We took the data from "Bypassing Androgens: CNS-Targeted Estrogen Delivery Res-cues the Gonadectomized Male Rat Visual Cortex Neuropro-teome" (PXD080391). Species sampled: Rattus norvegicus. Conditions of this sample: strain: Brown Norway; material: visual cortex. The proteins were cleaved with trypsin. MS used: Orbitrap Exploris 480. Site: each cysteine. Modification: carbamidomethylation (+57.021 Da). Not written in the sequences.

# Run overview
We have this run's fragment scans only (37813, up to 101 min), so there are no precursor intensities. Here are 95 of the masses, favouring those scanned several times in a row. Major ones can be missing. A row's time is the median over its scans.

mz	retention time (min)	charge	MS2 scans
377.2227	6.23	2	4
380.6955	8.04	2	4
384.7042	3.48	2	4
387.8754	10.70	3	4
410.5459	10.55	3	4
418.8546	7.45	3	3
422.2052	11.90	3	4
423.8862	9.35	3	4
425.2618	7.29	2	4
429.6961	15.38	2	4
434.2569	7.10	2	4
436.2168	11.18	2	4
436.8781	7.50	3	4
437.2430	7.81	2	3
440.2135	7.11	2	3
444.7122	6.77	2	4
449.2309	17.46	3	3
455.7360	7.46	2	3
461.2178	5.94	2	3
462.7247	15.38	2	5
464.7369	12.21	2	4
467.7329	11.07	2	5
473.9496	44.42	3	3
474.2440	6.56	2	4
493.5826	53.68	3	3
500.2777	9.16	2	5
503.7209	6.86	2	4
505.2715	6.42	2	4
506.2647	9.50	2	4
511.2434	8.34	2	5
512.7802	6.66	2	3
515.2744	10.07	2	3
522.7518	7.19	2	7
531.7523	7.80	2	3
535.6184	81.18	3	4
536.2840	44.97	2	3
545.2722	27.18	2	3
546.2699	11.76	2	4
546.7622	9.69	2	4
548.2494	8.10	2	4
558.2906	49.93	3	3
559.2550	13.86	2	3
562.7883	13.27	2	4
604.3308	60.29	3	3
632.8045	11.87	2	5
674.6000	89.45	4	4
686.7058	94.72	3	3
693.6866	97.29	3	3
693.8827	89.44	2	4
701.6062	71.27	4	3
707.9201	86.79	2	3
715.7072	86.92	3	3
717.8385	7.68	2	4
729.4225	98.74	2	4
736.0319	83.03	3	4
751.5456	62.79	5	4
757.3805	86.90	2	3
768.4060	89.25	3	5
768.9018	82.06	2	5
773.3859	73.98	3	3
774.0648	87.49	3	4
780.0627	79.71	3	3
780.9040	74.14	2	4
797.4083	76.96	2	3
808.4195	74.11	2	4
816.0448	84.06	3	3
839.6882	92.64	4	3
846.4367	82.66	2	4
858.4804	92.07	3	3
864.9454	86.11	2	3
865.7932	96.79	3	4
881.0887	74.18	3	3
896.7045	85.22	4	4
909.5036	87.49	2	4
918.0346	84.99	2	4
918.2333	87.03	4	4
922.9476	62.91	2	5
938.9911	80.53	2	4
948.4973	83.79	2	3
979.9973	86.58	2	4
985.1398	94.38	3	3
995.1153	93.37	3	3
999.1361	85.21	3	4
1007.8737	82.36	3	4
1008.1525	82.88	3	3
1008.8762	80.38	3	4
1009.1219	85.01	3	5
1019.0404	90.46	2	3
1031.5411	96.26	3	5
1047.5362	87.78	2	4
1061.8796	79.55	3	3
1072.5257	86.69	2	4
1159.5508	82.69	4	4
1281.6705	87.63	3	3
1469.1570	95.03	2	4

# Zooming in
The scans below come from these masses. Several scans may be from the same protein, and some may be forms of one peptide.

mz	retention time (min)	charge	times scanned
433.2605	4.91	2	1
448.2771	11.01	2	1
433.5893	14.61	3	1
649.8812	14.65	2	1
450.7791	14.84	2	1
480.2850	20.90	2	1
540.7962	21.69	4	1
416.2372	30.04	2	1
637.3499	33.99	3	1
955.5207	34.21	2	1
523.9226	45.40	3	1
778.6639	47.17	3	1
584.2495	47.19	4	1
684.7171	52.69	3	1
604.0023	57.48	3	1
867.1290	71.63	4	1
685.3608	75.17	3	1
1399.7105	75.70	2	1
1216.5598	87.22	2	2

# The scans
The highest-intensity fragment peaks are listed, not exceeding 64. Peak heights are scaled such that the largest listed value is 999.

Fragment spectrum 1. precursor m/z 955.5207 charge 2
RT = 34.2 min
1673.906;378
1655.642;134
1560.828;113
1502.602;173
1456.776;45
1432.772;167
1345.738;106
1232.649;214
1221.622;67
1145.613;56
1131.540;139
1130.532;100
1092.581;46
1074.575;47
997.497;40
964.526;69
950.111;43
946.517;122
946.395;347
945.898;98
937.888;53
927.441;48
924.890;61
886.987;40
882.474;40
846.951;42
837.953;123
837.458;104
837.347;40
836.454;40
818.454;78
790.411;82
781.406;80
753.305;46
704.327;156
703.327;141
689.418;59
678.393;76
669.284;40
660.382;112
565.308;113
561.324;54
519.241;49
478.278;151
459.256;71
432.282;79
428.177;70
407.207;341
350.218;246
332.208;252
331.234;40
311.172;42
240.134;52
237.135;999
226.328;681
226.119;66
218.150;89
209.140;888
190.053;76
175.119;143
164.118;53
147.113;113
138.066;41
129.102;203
Suggested sequence: HVIQSISAQQEKETIAK
Confidence: 99%
From: ATP synthase peripheral stalk subunit b, mitochondrial (Atp5pb, P19511)
Matched peaks: y(1) = 147.113 | y(2) = 218.150 | y(3) = 331.234 | y(4) = 432.282 | y(5) = 561.324 | y(6) = 689.418 | y(8) = 946.517 | y(9) = 1074.575 | y(10) = 1145.613 | y(11) = 1232.649 | y(12) = 1345.738 | y(13) = 1432.772 | y(14) = 1560.828 | y(15) = 1673.906 | y(15)^2 = 837.458 | y(16)^2 = 886.987 | b(2) = 237.135 | b(3) = 350.218 | b(4) = 478.278 | b(5) = 565.308 | b(6) = 678.393 | b(9) = 964.526 | b(10) = 1092.581 | b(11) = 1221.622 | b(14)^2 = 790.411 | b(15)^2 = 846.951 | b(16)^2 = 882.474 | y(1)-18 = 129.102 | b(3)-18 = 332.208 | b(6)-18 = 660.382 | b(14)-18^2 = 781.406 | a(2) = 209.140 | y(15)^2 iso1 = 837.953

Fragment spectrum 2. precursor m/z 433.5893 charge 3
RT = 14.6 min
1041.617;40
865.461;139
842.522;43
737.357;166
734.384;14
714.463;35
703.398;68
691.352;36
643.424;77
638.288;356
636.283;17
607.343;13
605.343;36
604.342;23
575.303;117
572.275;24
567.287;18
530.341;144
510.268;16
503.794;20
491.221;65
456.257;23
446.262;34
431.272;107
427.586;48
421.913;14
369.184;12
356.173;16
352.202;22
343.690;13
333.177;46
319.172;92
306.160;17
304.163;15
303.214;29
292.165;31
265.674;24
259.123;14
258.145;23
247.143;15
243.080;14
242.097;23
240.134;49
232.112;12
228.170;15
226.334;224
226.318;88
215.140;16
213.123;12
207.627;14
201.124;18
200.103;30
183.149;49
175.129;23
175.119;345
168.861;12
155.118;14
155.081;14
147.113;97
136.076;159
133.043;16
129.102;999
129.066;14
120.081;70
Suggested sequence: EKAQQALVQKR
Confidence: 99%
From: ATP synthase peripheral stalk subunit b, mitochondrial (Atp5pb, P19511)
Matched peaks: y(1) = 175.119 | y(2) = 303.214 | y(3) = 431.272 | y(4) = 530.341 | y(4)^2 = 265.674 | y(5) = 643.424 | y(6) = 714.463 | y(7) = 842.522 | y(9) = 1041.617 | b(2) = 258.145 | y(3)-17^2 = 207.627 | b(2)-18 = 240.134 | b(5)-18 = 567.287 | precursor-18^3 = 427.586 | int(KAQQ) = 456.257

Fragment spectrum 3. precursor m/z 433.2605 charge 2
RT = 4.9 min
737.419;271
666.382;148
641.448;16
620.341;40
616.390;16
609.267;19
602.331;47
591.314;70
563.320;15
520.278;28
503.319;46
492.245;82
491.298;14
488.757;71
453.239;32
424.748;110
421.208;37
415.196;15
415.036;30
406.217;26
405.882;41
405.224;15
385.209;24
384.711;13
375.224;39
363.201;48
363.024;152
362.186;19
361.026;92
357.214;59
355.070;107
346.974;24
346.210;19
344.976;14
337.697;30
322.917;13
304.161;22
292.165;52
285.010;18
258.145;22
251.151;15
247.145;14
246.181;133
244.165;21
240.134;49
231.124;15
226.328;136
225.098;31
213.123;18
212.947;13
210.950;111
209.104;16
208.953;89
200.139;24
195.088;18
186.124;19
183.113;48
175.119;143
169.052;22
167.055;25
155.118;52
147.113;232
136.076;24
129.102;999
Suggested sequence: KAYKEVK
Confidence: 99%
From: ATP synthase peripheral stalk subunit b, mitochondrial (Atp5pb, P19511) (or a close relative)
Matched peaks: y(1) = 147.113 | y(2) = 246.181 | y(3) = 375.224 | y(4) = 503.319 | y(5) = 666.382 | y(6) = 737.419 | b(2) = 200.139 | b(3) = 363.201 | b(4) = 491.298 | b(5) = 620.341 | y(1)-18 = 129.102 | y(3)-18 = 357.214 | b(2)-17 = 183.113 | b(5)-18 = 602.331 | precursor-17^2 = 424.748 | int(YKE) = 421.208 | int(AYKE) = 492.245 | int(YKEV) = 520.278 | Imm-Y = 136.076

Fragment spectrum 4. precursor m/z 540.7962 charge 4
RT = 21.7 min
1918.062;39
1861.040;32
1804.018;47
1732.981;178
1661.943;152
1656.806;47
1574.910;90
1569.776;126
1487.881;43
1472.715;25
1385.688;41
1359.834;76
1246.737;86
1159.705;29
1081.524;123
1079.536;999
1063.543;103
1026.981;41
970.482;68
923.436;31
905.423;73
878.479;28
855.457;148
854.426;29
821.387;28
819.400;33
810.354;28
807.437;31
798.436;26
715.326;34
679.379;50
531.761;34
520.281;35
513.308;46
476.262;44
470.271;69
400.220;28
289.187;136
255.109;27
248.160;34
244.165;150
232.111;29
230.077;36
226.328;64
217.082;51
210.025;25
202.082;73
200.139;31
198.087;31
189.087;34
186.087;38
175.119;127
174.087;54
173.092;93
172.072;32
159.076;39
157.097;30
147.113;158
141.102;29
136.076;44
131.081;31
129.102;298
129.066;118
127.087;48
Suggested sequence: AGGGGGAASSQLSSKPRPKPPPR
Confidence: 99%
From: Centromere protein V (Cenpv, D4A9A3)
Matched peaks: y(1) = 175.119 | y(10) = 1159.705 | y(11) = 1246.737 | y(13) = 1487.881 | y(14) = 1574.910 | y(15) = 1661.943 | y(16) = 1732.981 | y(17) = 1804.018 | y(18) = 1861.040 | y(19) = 1918.062 | b(2) = 129.066 | b(3) = 186.087 | int(GGG) = 172.072 | int(SSKP) = 400.220
Likely co-fragmented peptide: ATTDNSPSSKAEDGPAKEEPK (4+, m/z 540.51): y(1) = 147.113 | b(2) = 173.092 | y(2) = 244.165 | y(7) = 798.436 | y(8) = 855.457 | y(9) = 970.482 | y(13) = 1385.688 | y(14) = 1472.715 | y(15) = 1569.776 | y(16) = 1656.806

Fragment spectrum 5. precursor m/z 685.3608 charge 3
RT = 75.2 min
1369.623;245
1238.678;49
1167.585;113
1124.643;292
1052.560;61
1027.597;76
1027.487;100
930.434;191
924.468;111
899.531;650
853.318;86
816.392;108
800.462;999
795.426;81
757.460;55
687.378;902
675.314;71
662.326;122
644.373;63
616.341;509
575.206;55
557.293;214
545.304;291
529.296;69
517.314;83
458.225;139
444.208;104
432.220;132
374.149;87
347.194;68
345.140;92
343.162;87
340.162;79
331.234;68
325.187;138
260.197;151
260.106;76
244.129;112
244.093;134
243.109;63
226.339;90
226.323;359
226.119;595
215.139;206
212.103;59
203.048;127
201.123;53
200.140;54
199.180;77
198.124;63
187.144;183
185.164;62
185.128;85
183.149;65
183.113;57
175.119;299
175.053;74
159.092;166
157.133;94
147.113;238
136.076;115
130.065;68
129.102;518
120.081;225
Suggested sequence: LTDQVMQNPQVLAALQER
Confidence: 99%
From: Nucleosome assembly protein 1-like 4 (Nap1l4, Q5U2Z3)
Matched peaks: y(1) = 175.119 | y(3) = 432.220 | y(4) = 545.304 | y(5) = 616.341 | y(6) = 687.378 | y(7) = 800.462 | y(8) = 899.531 | y(9) = 1027.597 | y(10) = 1124.643 | y(11) = 1238.678 | b(2) = 215.139 | b(4) = 458.225 | b(5) = 557.293 | b(7) = 816.392 | b(8) = 930.434 | b(9) = 1027.487 | a(2) = 187.144 | a(5) = 529.296 | int(LA-28) = 157.133 | int(LA) = 185.128 | int(PQ-28) = 198.124 | int(NP) = 212.103 | int(PQ) = 226.119 | int(QN) = 243.109 | int(DQ) = 244.093 | int(MQ) = 260.106 | int(PQV) = 325.187 | int(QNP) = 340.162 | int(DQV) = 343.162 | int(TDQ) = 345.140 | int(MQN) = 374.149 | int(TDQV) = 444.208

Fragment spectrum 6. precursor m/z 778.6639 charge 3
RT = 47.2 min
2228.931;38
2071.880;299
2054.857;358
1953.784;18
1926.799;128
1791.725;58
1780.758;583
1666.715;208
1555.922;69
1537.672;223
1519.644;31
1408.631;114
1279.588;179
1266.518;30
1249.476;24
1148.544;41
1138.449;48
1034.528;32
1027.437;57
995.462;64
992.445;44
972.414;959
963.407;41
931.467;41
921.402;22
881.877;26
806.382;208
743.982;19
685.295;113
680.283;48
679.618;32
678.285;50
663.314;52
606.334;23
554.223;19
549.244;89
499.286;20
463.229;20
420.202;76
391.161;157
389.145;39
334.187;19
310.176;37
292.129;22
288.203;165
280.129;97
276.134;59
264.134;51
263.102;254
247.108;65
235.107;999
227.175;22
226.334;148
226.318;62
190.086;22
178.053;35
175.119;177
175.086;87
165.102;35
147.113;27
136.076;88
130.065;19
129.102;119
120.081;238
Suggested sequence: DFQYNEEEMRADKEEMNR
Confidence: 99%
From: V-type proton ATPase subunit C 1 (Atp6v1c1, Q5FVI6)
Matched peaks: y(1) = 175.119 | y(3) = 420.202 | y(4) = 549.244 | y(5) = 678.285 | y(6) = 806.382 | y(7) = 921.402 | y(8) = 992.445 | y(9) = 1148.544 | y(10) = 1279.588 | y(11) = 1408.631 | y(12) = 1537.672 | y(13) = 1666.715 | y(14) = 1780.758 | y(15)^2 = 972.414 | y(16) = 2071.880 | b(2) = 263.102 | b(3) = 391.161 | b(4) = 554.223 | y(14)-18^2 = 881.877 | y(15)-17 = 1926.799 | y(15)-18^2 = 963.407 | y(16)-17 = 2054.857 | y(16)-18^2 = 1027.437 | a(2) = 235.107 | int(QY-28) = 264.134 | int(FQ) = 276.134 | int(QY) = 292.129 | Imm-F = 120.081 | Imm-Y = 136.076

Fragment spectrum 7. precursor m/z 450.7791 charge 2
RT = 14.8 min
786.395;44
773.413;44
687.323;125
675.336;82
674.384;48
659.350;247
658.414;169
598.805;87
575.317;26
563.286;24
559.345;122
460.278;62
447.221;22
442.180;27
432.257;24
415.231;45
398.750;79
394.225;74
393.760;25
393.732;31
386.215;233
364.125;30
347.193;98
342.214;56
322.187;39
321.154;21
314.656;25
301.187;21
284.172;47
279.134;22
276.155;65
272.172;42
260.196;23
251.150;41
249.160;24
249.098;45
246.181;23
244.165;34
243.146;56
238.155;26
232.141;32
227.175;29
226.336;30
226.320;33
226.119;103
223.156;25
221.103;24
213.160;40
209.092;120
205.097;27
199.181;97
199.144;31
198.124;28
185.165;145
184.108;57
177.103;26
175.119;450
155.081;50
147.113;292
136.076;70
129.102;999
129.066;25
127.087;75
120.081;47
Suggested sequence: NKVVIAEK
Confidence: 99%
From: Nucleosome assembly protein 1-like 4 (Nap1l4, Q5U2Z3)
Matched peaks: y(1) = 147.113 | y(2) = 276.155 | y(3) = 347.193 | y(4) = 460.278 | y(5) = 559.345 | y(6) = 658.414 | y(7)^2 = 393.760 | b(2) = 243.146 | b(3) = 342.214 | y(1)-18 = 129.102 | b(2)-17 = 226.119

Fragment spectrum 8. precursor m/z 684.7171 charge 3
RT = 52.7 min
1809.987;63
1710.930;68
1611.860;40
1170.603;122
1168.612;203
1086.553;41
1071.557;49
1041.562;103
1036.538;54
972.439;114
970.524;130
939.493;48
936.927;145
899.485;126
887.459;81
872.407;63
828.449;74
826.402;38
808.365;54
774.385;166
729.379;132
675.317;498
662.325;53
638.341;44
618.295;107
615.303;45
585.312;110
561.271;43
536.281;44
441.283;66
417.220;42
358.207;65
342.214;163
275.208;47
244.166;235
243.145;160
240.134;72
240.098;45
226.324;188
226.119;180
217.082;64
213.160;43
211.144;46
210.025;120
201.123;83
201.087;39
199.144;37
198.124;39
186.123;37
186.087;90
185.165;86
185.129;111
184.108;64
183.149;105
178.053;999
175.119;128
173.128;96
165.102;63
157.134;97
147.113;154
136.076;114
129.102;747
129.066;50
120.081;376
Relative to scan 7, this peptide measures about 1151.59 Da heavier. The peaks in common include scan 7's b(2), b(3) and y(1). Shifted by that mass: that scan's y(4) to 1611.860 (y(15) here), y(5) to 1710.930 (y(16) here), y(6) to 1809.987 (y(17) here).
Suggested sequence: NKVVIAEKEAAAVEELNPK
Confidence: 99%
From: Nucleosome assembly protein 1-like 4 (Nap1l4, Q5U2Z3)
Matched peaks: y(1) = 147.113 | y(2) = 244.166 | y(3) = 358.207 | y(6) = 729.379 | y(7) = 828.449 | y(8) = 899.485 | y(9) = 970.524 | y(10) = 1041.562 | y(11) = 1170.603 | y(15) = 1611.860 | y(16) = 1710.930 | y(17) = 1809.987 | b(2) = 243.145 | b(3) = 342.214 | b(4) = 441.283 | y(1)-18 = 129.102 | b(2)-17 = 226.119
Likely co-fragmented peptide: QTTAAAAATFSEQVGGGSGGAGR (3+, m/z 684.66): y(1) = 175.119 | y(5) = 417.220 | y(7) = 561.271 | y(8) = 618.295 | y(9) = 675.317 | y(10) = 774.385

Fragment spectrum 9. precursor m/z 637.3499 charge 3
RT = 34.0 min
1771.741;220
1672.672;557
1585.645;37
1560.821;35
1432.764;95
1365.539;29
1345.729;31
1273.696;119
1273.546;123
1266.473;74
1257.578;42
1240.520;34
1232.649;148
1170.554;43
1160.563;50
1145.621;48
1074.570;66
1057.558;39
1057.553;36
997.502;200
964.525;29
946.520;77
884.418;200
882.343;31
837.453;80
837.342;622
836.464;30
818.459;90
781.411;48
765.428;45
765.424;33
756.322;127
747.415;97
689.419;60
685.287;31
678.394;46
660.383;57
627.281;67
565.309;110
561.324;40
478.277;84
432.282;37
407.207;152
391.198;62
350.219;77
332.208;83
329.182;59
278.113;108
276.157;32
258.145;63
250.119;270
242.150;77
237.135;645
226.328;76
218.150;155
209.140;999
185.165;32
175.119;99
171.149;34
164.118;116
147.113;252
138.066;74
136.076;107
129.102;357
Same neutral mass as scan 1, at another charge and at about the same time. The peaks in common include scan 1's y(8), y(9), y(10), y(11), y(12), y(13), y(14) and y(15)^2.
Suggested sequence: HVIQSISAQQEKETIAK
Confidence: 99%
From: ATP synthase peripheral stalk subunit b, mitochondrial (Atp5pb, P19511)
Matched peaks: y(1) = 147.113 | y(2) = 218.150 | y(4) = 432.282 | y(5) = 561.324 | y(6) = 689.419 | y(7) = 818.459 | y(8) = 946.520 | y(9) = 1074.570 | y(10) = 1145.621 | y(11) = 1232.649 | y(12) = 1345.729 | y(13) = 1432.764 | y(14) = 1560.821 | y(15)^2 = 837.453 | b(2) = 237.135 | b(3) = 350.219 | b(4) = 478.277 | b(5) = 565.309 | b(6) = 678.394 | b(7) = 765.424 | b(8) = 836.464 | b(9) = 964.525 | y(1)-18 = 129.102 | y(9)-17 = 1057.553 | b(3)-18 = 332.208 | b(6)-18 = 660.383 | b(7)-18 = 747.415 | a(2) = 209.140 | int(IQ) = 242.150 | int(EK) = 258.145 | int(IQS) = 329.182
Likely co-fragmented peptide: NYLKEGYMEK (2+, m/z 637.81): y(2) = 276.157 | b(2) = 278.113 | b(3) = 391.198 | y(5) = 627.281 | y(6) = 756.322 | y(7) = 884.418 | y(8) = 997.502 | y(9) = 1160.563

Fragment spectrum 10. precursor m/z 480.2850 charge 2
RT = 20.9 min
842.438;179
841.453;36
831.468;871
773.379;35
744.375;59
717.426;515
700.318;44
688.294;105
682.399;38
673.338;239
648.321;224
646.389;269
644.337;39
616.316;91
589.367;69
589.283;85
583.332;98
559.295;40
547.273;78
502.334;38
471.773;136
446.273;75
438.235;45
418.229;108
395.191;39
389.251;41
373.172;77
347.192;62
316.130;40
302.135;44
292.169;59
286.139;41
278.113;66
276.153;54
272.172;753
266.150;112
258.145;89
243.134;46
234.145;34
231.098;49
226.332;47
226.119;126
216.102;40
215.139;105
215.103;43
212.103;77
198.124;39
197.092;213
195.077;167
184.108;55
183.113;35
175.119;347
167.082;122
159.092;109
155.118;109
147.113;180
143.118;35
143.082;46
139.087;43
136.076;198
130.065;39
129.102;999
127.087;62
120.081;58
Suggested sequence: KNAGSLLTR
Confidence: 99%
From: V-type proton ATPase subunit C 1 (Atp6v1c1, Q5FVI6)
Matched peaks: y(1) = 175.119 | y(3) = 389.251 | y(4) = 502.334 | y(5) = 589.367 | y(6) = 646.389 | y(7) = 717.426 | y(8) = 831.468 | b(2)-17 = 226.119 | precursor-17^2 = 471.773 | int(GSL) = 258.145

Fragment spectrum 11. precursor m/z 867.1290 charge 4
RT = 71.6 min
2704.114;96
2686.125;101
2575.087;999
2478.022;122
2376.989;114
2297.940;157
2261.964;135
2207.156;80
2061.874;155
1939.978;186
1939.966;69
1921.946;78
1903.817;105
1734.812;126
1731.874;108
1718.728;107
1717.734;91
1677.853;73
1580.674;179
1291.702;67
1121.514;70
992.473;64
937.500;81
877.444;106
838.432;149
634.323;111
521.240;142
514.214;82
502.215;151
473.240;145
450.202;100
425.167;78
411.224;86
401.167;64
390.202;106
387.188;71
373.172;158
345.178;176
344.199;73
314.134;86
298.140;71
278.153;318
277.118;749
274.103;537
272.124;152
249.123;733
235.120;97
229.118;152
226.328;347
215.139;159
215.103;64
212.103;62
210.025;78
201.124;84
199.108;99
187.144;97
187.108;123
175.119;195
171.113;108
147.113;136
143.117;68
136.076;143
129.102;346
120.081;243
Suggested sequence: EFITGDVEPTDAESAWHSENEEDDKLAGDMK
Confidence: 99%
From: Nucleosome assembly protein 1-like 4 (Nap1l4, Q5U2Z3)
Matched peaks: y(1) = 147.113 | y(2) = 278.153 | y(4) = 450.202 | y(5) = 521.240 | y(6) = 634.323 | y(8) = 877.444 | y(9) = 992.473 | y(10) = 1121.514 | y(14) = 1580.674 | y(15) = 1717.734 | y(16) = 1903.817 | y(18) = 2061.874 | y(20) = 2261.964 | y(21) = 2376.989 | y(22) = 2478.022 | y(23) = 2575.087 | b(2) = 277.118 | b(3) = 390.202 | y(1)-18 = 129.102 | y(24)-18 = 2686.125 | b(4)-18 = 473.240 | a(2) = 249.123 | int(PT-28) = 171.113 | int(DV-28) = 187.108 | int(IT-28) = 187.144 | int(PT) = 199.108 | int(VE-28) = 201.124 | int(DV) = 215.103 | int(IT) = 215.139 | int(VE) = 229.118 | int(GDV) = 272.124 | int(TGD) = 274.103 | int(PTD) = 314.134 | int(TGDV) = 373.172 | int(ITGD) = 387.188 | int(GDVE) = 401.167 | int(PTDAE) = 514.214 | Imm-F = 120.081 | y(15) iso1 = 1718.728

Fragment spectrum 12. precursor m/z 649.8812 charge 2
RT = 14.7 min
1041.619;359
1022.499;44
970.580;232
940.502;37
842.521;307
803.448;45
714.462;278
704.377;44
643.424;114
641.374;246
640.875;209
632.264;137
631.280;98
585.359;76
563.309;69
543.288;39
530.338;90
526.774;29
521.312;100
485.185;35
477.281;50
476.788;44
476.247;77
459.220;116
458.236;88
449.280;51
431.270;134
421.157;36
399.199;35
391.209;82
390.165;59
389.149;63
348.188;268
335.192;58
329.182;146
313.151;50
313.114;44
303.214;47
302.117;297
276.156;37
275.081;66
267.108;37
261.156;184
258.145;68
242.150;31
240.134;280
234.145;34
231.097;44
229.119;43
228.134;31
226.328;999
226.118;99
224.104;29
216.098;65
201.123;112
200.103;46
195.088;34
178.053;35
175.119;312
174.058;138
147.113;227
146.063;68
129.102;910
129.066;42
The same neutral mass as scan 2, in a different charge state and at about the same time. Shared peaks include scan 2's y(1), y(2), y(3), y(4), y(5), y(6), y(7) and y(9).
Suggested sequence: EKAQQALVQKR
Confidence: 99%
From: ATP synthase peripheral stalk subunit b, mitochondrial (Atp5pb, P19511)
Matched peaks: y(1) = 175.119 | y(2) = 303.214 | y(3) = 431.270 | y(4) = 530.338 | y(5) = 643.424 | y(6) = 714.462 | y(7) = 842.521 | y(8) = 970.580 | y(9) = 1041.619 | y(9)^2 = 521.312 | y(10)^2 = 585.359 | b(2) = 258.145 | b(3) = 329.182 | y(8)-17^2 = 477.281 | b(2)-18 = 240.134 | precursor-18^2 = 640.875 | int(AQQA) = 399.199 | precursor-18^2 iso1 = 641.374

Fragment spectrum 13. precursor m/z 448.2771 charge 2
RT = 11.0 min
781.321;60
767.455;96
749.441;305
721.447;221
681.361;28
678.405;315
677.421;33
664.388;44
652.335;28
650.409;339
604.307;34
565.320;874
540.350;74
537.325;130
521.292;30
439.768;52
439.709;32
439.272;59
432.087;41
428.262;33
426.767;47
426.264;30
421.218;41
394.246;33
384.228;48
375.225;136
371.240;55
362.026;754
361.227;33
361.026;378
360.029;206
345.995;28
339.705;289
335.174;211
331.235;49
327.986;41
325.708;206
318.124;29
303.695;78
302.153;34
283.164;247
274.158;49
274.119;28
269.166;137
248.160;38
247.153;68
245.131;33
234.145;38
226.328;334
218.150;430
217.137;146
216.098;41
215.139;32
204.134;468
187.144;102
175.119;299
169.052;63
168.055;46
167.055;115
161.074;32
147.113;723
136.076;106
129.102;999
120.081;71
Suggested sequence: TLRGHLAK
Confidence: 99%
From: Guanine nucleotide-binding protein G(I)/G(S)/G(T) subunit beta-1 (Gnb1, P54311) (or a close relative)
Matched peaks: y(1) = 147.113 | y(2) = 218.150 | y(3) = 331.235 | b(2) = 215.139 | b(3) = 371.240 | b(4) = 428.262 | b(5) = 565.320 | b(5)^2 = 283.164 | b(6) = 678.405 | b(6)^2 = 339.705 | b(7) = 749.441 | b(7)^2 = 375.225 | y(1)-18 = 129.102 | y(6)-17 = 664.388 | b(5)-18^2 = 274.158 | a(2) = 187.144 | a(5) = 537.325 | a(6) = 650.409 | a(7) = 721.447 | precursor-18^2 = 439.272 | precursor-17^2 = 439.768

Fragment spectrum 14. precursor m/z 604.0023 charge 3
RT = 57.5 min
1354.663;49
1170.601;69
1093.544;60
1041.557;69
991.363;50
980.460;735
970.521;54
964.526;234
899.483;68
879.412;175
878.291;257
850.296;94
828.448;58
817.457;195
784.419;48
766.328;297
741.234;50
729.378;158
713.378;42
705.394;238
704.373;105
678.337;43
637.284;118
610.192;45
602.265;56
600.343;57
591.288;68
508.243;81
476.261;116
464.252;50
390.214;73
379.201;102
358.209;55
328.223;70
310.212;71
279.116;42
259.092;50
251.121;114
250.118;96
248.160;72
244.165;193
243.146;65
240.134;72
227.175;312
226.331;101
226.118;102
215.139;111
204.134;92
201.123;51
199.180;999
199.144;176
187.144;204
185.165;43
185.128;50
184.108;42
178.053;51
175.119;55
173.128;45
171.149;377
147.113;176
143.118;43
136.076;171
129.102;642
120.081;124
Against scan 8, the neutral mass is about 242.14 Da lighter. The peaks in common include scan 8's y(2), y(3), y(6), y(7), y(8), y(9), y(10) and y(11). Moved by the same mass: scan 8's b(4) to 199.144 (b(2) here).
Suggested sequence: VVIAEKEAAAVEELNPK
Confidence: 99%
From: Nucleosome assembly protein 1-like 4 (Nap1l4, Q5U2Z3)
Matched peaks: y(1) = 147.113 | y(2) = 244.165 | y(3) = 358.209 | y(6) = 729.378 | y(7) = 828.448 | y(8) = 899.483 | y(9) = 970.521 | y(10) = 1041.557 | y(11) = 1170.601 | b(2) = 199.144 | y(1)-18 = 129.102 | a(2) = 171.149
Likely co-fragmented peptide: LITLEEEMTK (2+, m/z 603.82): b(2) = 227.175 | y(2) = 248.160 | b(3) = 328.223 | y(3) = 379.201 | y(4) = 508.243 | y(5) = 637.284 | y(6) = 766.328 | y(7) = 879.412 | y(8) = 980.460 | y(9) = 1093.544

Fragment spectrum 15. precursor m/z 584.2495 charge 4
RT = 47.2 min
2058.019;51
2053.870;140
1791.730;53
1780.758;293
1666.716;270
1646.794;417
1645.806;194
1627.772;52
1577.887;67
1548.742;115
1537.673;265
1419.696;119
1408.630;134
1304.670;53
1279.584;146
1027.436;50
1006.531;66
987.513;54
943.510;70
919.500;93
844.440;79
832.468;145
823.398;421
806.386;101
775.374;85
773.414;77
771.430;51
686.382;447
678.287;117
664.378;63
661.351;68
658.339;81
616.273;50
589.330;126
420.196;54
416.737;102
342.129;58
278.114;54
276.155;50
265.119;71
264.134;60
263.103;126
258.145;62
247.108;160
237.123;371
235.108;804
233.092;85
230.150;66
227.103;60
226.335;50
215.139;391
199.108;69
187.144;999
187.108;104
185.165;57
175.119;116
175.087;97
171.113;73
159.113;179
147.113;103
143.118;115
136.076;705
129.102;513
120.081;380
The same neutral mass as scan 6, at another charge and at about the same time. Shared peaks include that scan's y(1), y(5), y(6), y(10), y(11), y(12), y(13) and y(14).
Suggested sequence: DFQYNEEEMRADKEEMNR
Confidence: 99%
From: V-type proton ATPase subunit C 1 (Atp6v1c1, Q5FVI6)
Matched peaks: y(1) = 175.119 | y(5) = 678.287 | y(6) = 806.386 | y(10) = 1279.584 | y(11) = 1408.630 | y(12) = 1537.673 | y(13) = 1666.716 | y(14) = 1780.758 | b(2) = 263.103 | y(16)-18 = 2053.870 | y(16)-18^2 = 1027.436 | a(2) = 235.108 | Imm-F = 120.081 | Imm-Y = 136.076

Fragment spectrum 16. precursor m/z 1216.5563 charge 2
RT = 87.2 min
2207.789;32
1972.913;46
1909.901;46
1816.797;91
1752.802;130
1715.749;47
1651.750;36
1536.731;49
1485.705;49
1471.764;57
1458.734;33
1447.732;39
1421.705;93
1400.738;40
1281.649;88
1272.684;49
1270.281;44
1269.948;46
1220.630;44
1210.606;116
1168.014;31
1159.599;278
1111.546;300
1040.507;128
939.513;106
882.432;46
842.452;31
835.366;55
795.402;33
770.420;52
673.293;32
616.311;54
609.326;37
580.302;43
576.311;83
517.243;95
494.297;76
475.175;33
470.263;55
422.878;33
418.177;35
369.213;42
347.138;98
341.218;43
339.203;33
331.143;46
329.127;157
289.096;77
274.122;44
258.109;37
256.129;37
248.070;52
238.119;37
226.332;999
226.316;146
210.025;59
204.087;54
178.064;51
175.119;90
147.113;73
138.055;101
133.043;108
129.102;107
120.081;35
Suggested sequence: VSCLGVTDDGM(+15.99)AVATGSWDSFLK
Confidence: 99%
From: Guanine nucleotide-binding protein G(I)/G(S)/G(T) subunit beta-1 (Gnb1, P54311) (or a close relative)
Matched peaks: y(1) = 147.113 | y(4) = 494.297 | y(5) = 609.326 | y(6) = 795.402 | y(7) = 882.432 | y(9) = 1040.507 | y(10) = 1111.546 | y(11) = 1210.606 | y(12) = 1281.649 | y(14) = 1485.705 | y(16) = 1715.749 | y(17) = 1816.797 | y(19) = 1972.913 | b(3) = 347.138 | b(5) = 517.243 | b(6) = 616.311 | y(1)-18 = 129.102 | y(14)-64 = 1421.705 | y(15)-64 = 1536.731 | y(16)-64 = 1651.750 | y(17)-64 = 1752.802 | b(3)-18 = 329.127 | int(CLG) = 331.143 | int(SCLG) = 418.177 | Imm-F = 120.081 | Imm-C(cam) = 133.043

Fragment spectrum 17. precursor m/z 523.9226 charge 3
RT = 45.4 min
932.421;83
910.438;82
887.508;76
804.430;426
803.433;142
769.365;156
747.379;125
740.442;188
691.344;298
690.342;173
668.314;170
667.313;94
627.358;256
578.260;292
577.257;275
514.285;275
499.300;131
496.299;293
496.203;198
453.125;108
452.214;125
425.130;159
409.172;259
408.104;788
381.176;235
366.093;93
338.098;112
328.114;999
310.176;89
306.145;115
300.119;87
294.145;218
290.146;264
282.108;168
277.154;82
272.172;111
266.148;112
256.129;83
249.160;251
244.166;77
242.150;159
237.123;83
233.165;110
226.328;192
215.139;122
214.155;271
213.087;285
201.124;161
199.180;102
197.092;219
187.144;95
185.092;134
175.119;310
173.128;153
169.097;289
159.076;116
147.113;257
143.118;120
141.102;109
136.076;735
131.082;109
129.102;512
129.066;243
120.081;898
Suggested sequence: GAESITTYTFNTHK
Confidence: 90%
From: Centromere protein V (Cenpv, D4A9A3)
Matched peaks: y(1) = 147.113 | y(6) = 747.379 | y(7) = 910.438 | b(2) = 129.066 | y(1)-18 = 129.102 | Imm-F = 120.081 | Imm-Y = 136.076

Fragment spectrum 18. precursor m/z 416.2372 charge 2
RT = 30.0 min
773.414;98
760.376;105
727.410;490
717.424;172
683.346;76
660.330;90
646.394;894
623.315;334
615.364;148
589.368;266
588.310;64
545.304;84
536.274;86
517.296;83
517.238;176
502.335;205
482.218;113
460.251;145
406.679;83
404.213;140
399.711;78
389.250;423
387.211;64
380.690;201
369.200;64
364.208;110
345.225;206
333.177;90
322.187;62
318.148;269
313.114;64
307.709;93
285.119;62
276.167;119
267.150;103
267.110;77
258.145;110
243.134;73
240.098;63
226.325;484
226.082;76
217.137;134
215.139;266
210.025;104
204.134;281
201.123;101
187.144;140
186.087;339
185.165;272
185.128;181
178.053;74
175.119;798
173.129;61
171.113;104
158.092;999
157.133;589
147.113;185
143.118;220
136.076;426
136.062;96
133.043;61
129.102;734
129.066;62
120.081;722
Against scan 10, this peptide measures about 128.10 Da lighter. Shared peaks include that scan's y(1), y(3), y(4), y(5), y(6) and y(7).
Suggested sequence: NAGSLLTR
Confidence: 99%
From: V-type proton ATPase subunit C 1 (Atp6v1c1, Q5FVI6)
Matched peaks: y(1) = 175.119 | y(2) = 276.167 | y(3) = 389.250 | y(4) = 502.335 | y(5) = 589.368 | y(6) = 646.394 | y(7) = 717.424 | b(2) = 186.087 | b(3)-17 = 226.082 | b(4)-17 = 313.114 | a(2) = 158.092 | int(GSL) = 258.145

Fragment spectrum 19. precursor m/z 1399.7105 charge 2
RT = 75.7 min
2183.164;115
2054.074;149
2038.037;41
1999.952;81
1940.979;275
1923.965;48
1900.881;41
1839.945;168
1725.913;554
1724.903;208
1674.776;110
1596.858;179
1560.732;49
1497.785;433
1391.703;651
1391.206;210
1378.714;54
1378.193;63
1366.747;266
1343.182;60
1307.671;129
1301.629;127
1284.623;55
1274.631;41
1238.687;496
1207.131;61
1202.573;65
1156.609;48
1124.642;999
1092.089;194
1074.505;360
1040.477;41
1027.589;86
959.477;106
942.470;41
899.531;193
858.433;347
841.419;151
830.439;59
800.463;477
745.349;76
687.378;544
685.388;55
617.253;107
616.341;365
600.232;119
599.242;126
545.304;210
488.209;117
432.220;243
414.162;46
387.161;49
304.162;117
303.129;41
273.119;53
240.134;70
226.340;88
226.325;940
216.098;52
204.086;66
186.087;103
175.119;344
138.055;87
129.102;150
Against scan 5, the neutral mass is about 744.35 Da heavier. Recurring here: scan 5's y(4), y(5), y(6), y(7), y(8), y(9), y(10) and y(11). Moved by the same mass: that scan's b(2) to 959.477 (b(9) here), b(4) to 1202.573 (b(11) here), b(5) to 1301.629 (b(12) here), b(7) to 1560.732 (b(14) here), b(8) to 1674.776 (b(15) here).
Suggested sequence: NASNTEKLTDQVMQNPQVLAALQER
Confidence: 99%
From: Nucleosome assembly protein 1-like 4 (Nap1l4, Q5U2Z3)
Matched peaks: y(1) = 175.119 | y(2) = 304.162 | y(3) = 432.220 | y(4) = 545.304 | y(5) = 616.341 | y(6) = 687.378 | y(7) = 800.463 | y(8) = 899.531 | y(9) = 1027.589 | y(10) = 1124.642 | y(11) = 1238.687 | y(12) = 1366.747 | y(13) = 1497.785 | y(14) = 1596.858 | y(15) = 1724.903 | y(16) = 1839.945 | y(17) = 1940.979 | y(18) = 2054.074 | b(2) = 186.087 | b(3) = 273.119 | b(4) = 387.161 | b(5) = 488.209 | b(6) = 617.253 | b(7) = 745.349 | b(8) = 858.433 | b(9) = 959.477 | b(10) = 1074.505 | b(11) = 1202.573 | b(12) = 1301.629 | b(14) = 1560.732 | b(15) = 1674.776 | y(17)-17 = 1923.965 | b(6)-18 = 599.242 | b(6)-17 = 600.232 | a(8) = 830.439 | precursor-17^2 = 1391.206 | int(NT) = 216.098 | int(SNT) = 303.129 | precursor-17^2 iso1 = 1391.703

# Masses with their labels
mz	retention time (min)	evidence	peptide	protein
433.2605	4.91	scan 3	KAYKEVK	Atp5pb (or a close relative)
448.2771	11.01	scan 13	TLRGHLAK	Gnb1 (or a close relative)
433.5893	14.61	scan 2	EKAQQALVQKR	Atp5pb
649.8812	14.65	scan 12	EKAQQALVQKR	Atp5pb
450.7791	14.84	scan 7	NKVVIAEK	Nap1l4
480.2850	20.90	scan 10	KNAGSLLTR	Atp6v1c1
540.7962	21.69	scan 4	AGGGGGAASSQLSSKPRPKPPPR	Cenpv
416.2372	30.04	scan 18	NAGSLLTR	Atp6v1c1
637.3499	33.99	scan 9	HVIQSISAQQEKETIAK	Atp5pb
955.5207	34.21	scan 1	HVIQSISAQQEKETIAK	Atp5pb
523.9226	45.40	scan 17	GAESITTYTFNTHK	Cenpv
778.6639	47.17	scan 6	DFQYNEEEMRADKEEMNR	Atp6v1c1
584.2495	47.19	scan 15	DFQYNEEEMRADKEEMNR	Atp6v1c1
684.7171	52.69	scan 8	NKVVIAEKEAAAVEELNPK	Nap1l4
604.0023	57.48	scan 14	VVIAEKEAAAVEELNPK	Nap1l4
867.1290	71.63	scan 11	EFITGDVEPTDAESAWHSENEEDDKLAGDMK	Nap1l4
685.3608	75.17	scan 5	LTDQVMQNPQVLAALQER	Nap1l4
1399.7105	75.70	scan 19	NASNTEKLTDQVMQNPQVLAALQER	Nap1l4
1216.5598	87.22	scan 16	VSCLGVTDDGM(+15.99)AVATGSWDSFLK	Gnb1 (or a close relative)

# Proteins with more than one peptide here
- Scans 1, 2, 3, 9 and 12: 3 peptides of ATP synthase peripheral stalk subunit b, mitochondrial (Atp5pb, P19511). These scans cover residues 153-163, 188-194 and 222-238 of its 256 residues. 1 of the peptides could also come from a close relative.
- Scans 4 and 17: 2 peptides of Centromere protein V (Cenpv, D4A9A3). These scans cover residues 40-62 and 172-185 of its 250 residues.
- Scans 5, 7, 8, 11, 14 and 19: 6 peptides of Nucleosome assembly protein 1-like 4 (Nap1l4, Q5U2Z3). These scans cover residues 20-44 and 108-157 of its 386 residues.
- Scans 6, 10, 15 and 18: 3 peptides of V-type proton ATPase subunit C 1 (Atp6v1c1, Q5FVI6). These scans cover residues 156-164 and 250-267 of its 382 residues.
- Scans 13 and 16: 2 peptides of Guanine nucleotide-binding protein G(I)/G(S)/G(T) subunit beta-1 (Gnb1, P54311). These scans cover residues 50-57 and 315-337 of its 340 residues. Each could also come from a close relative.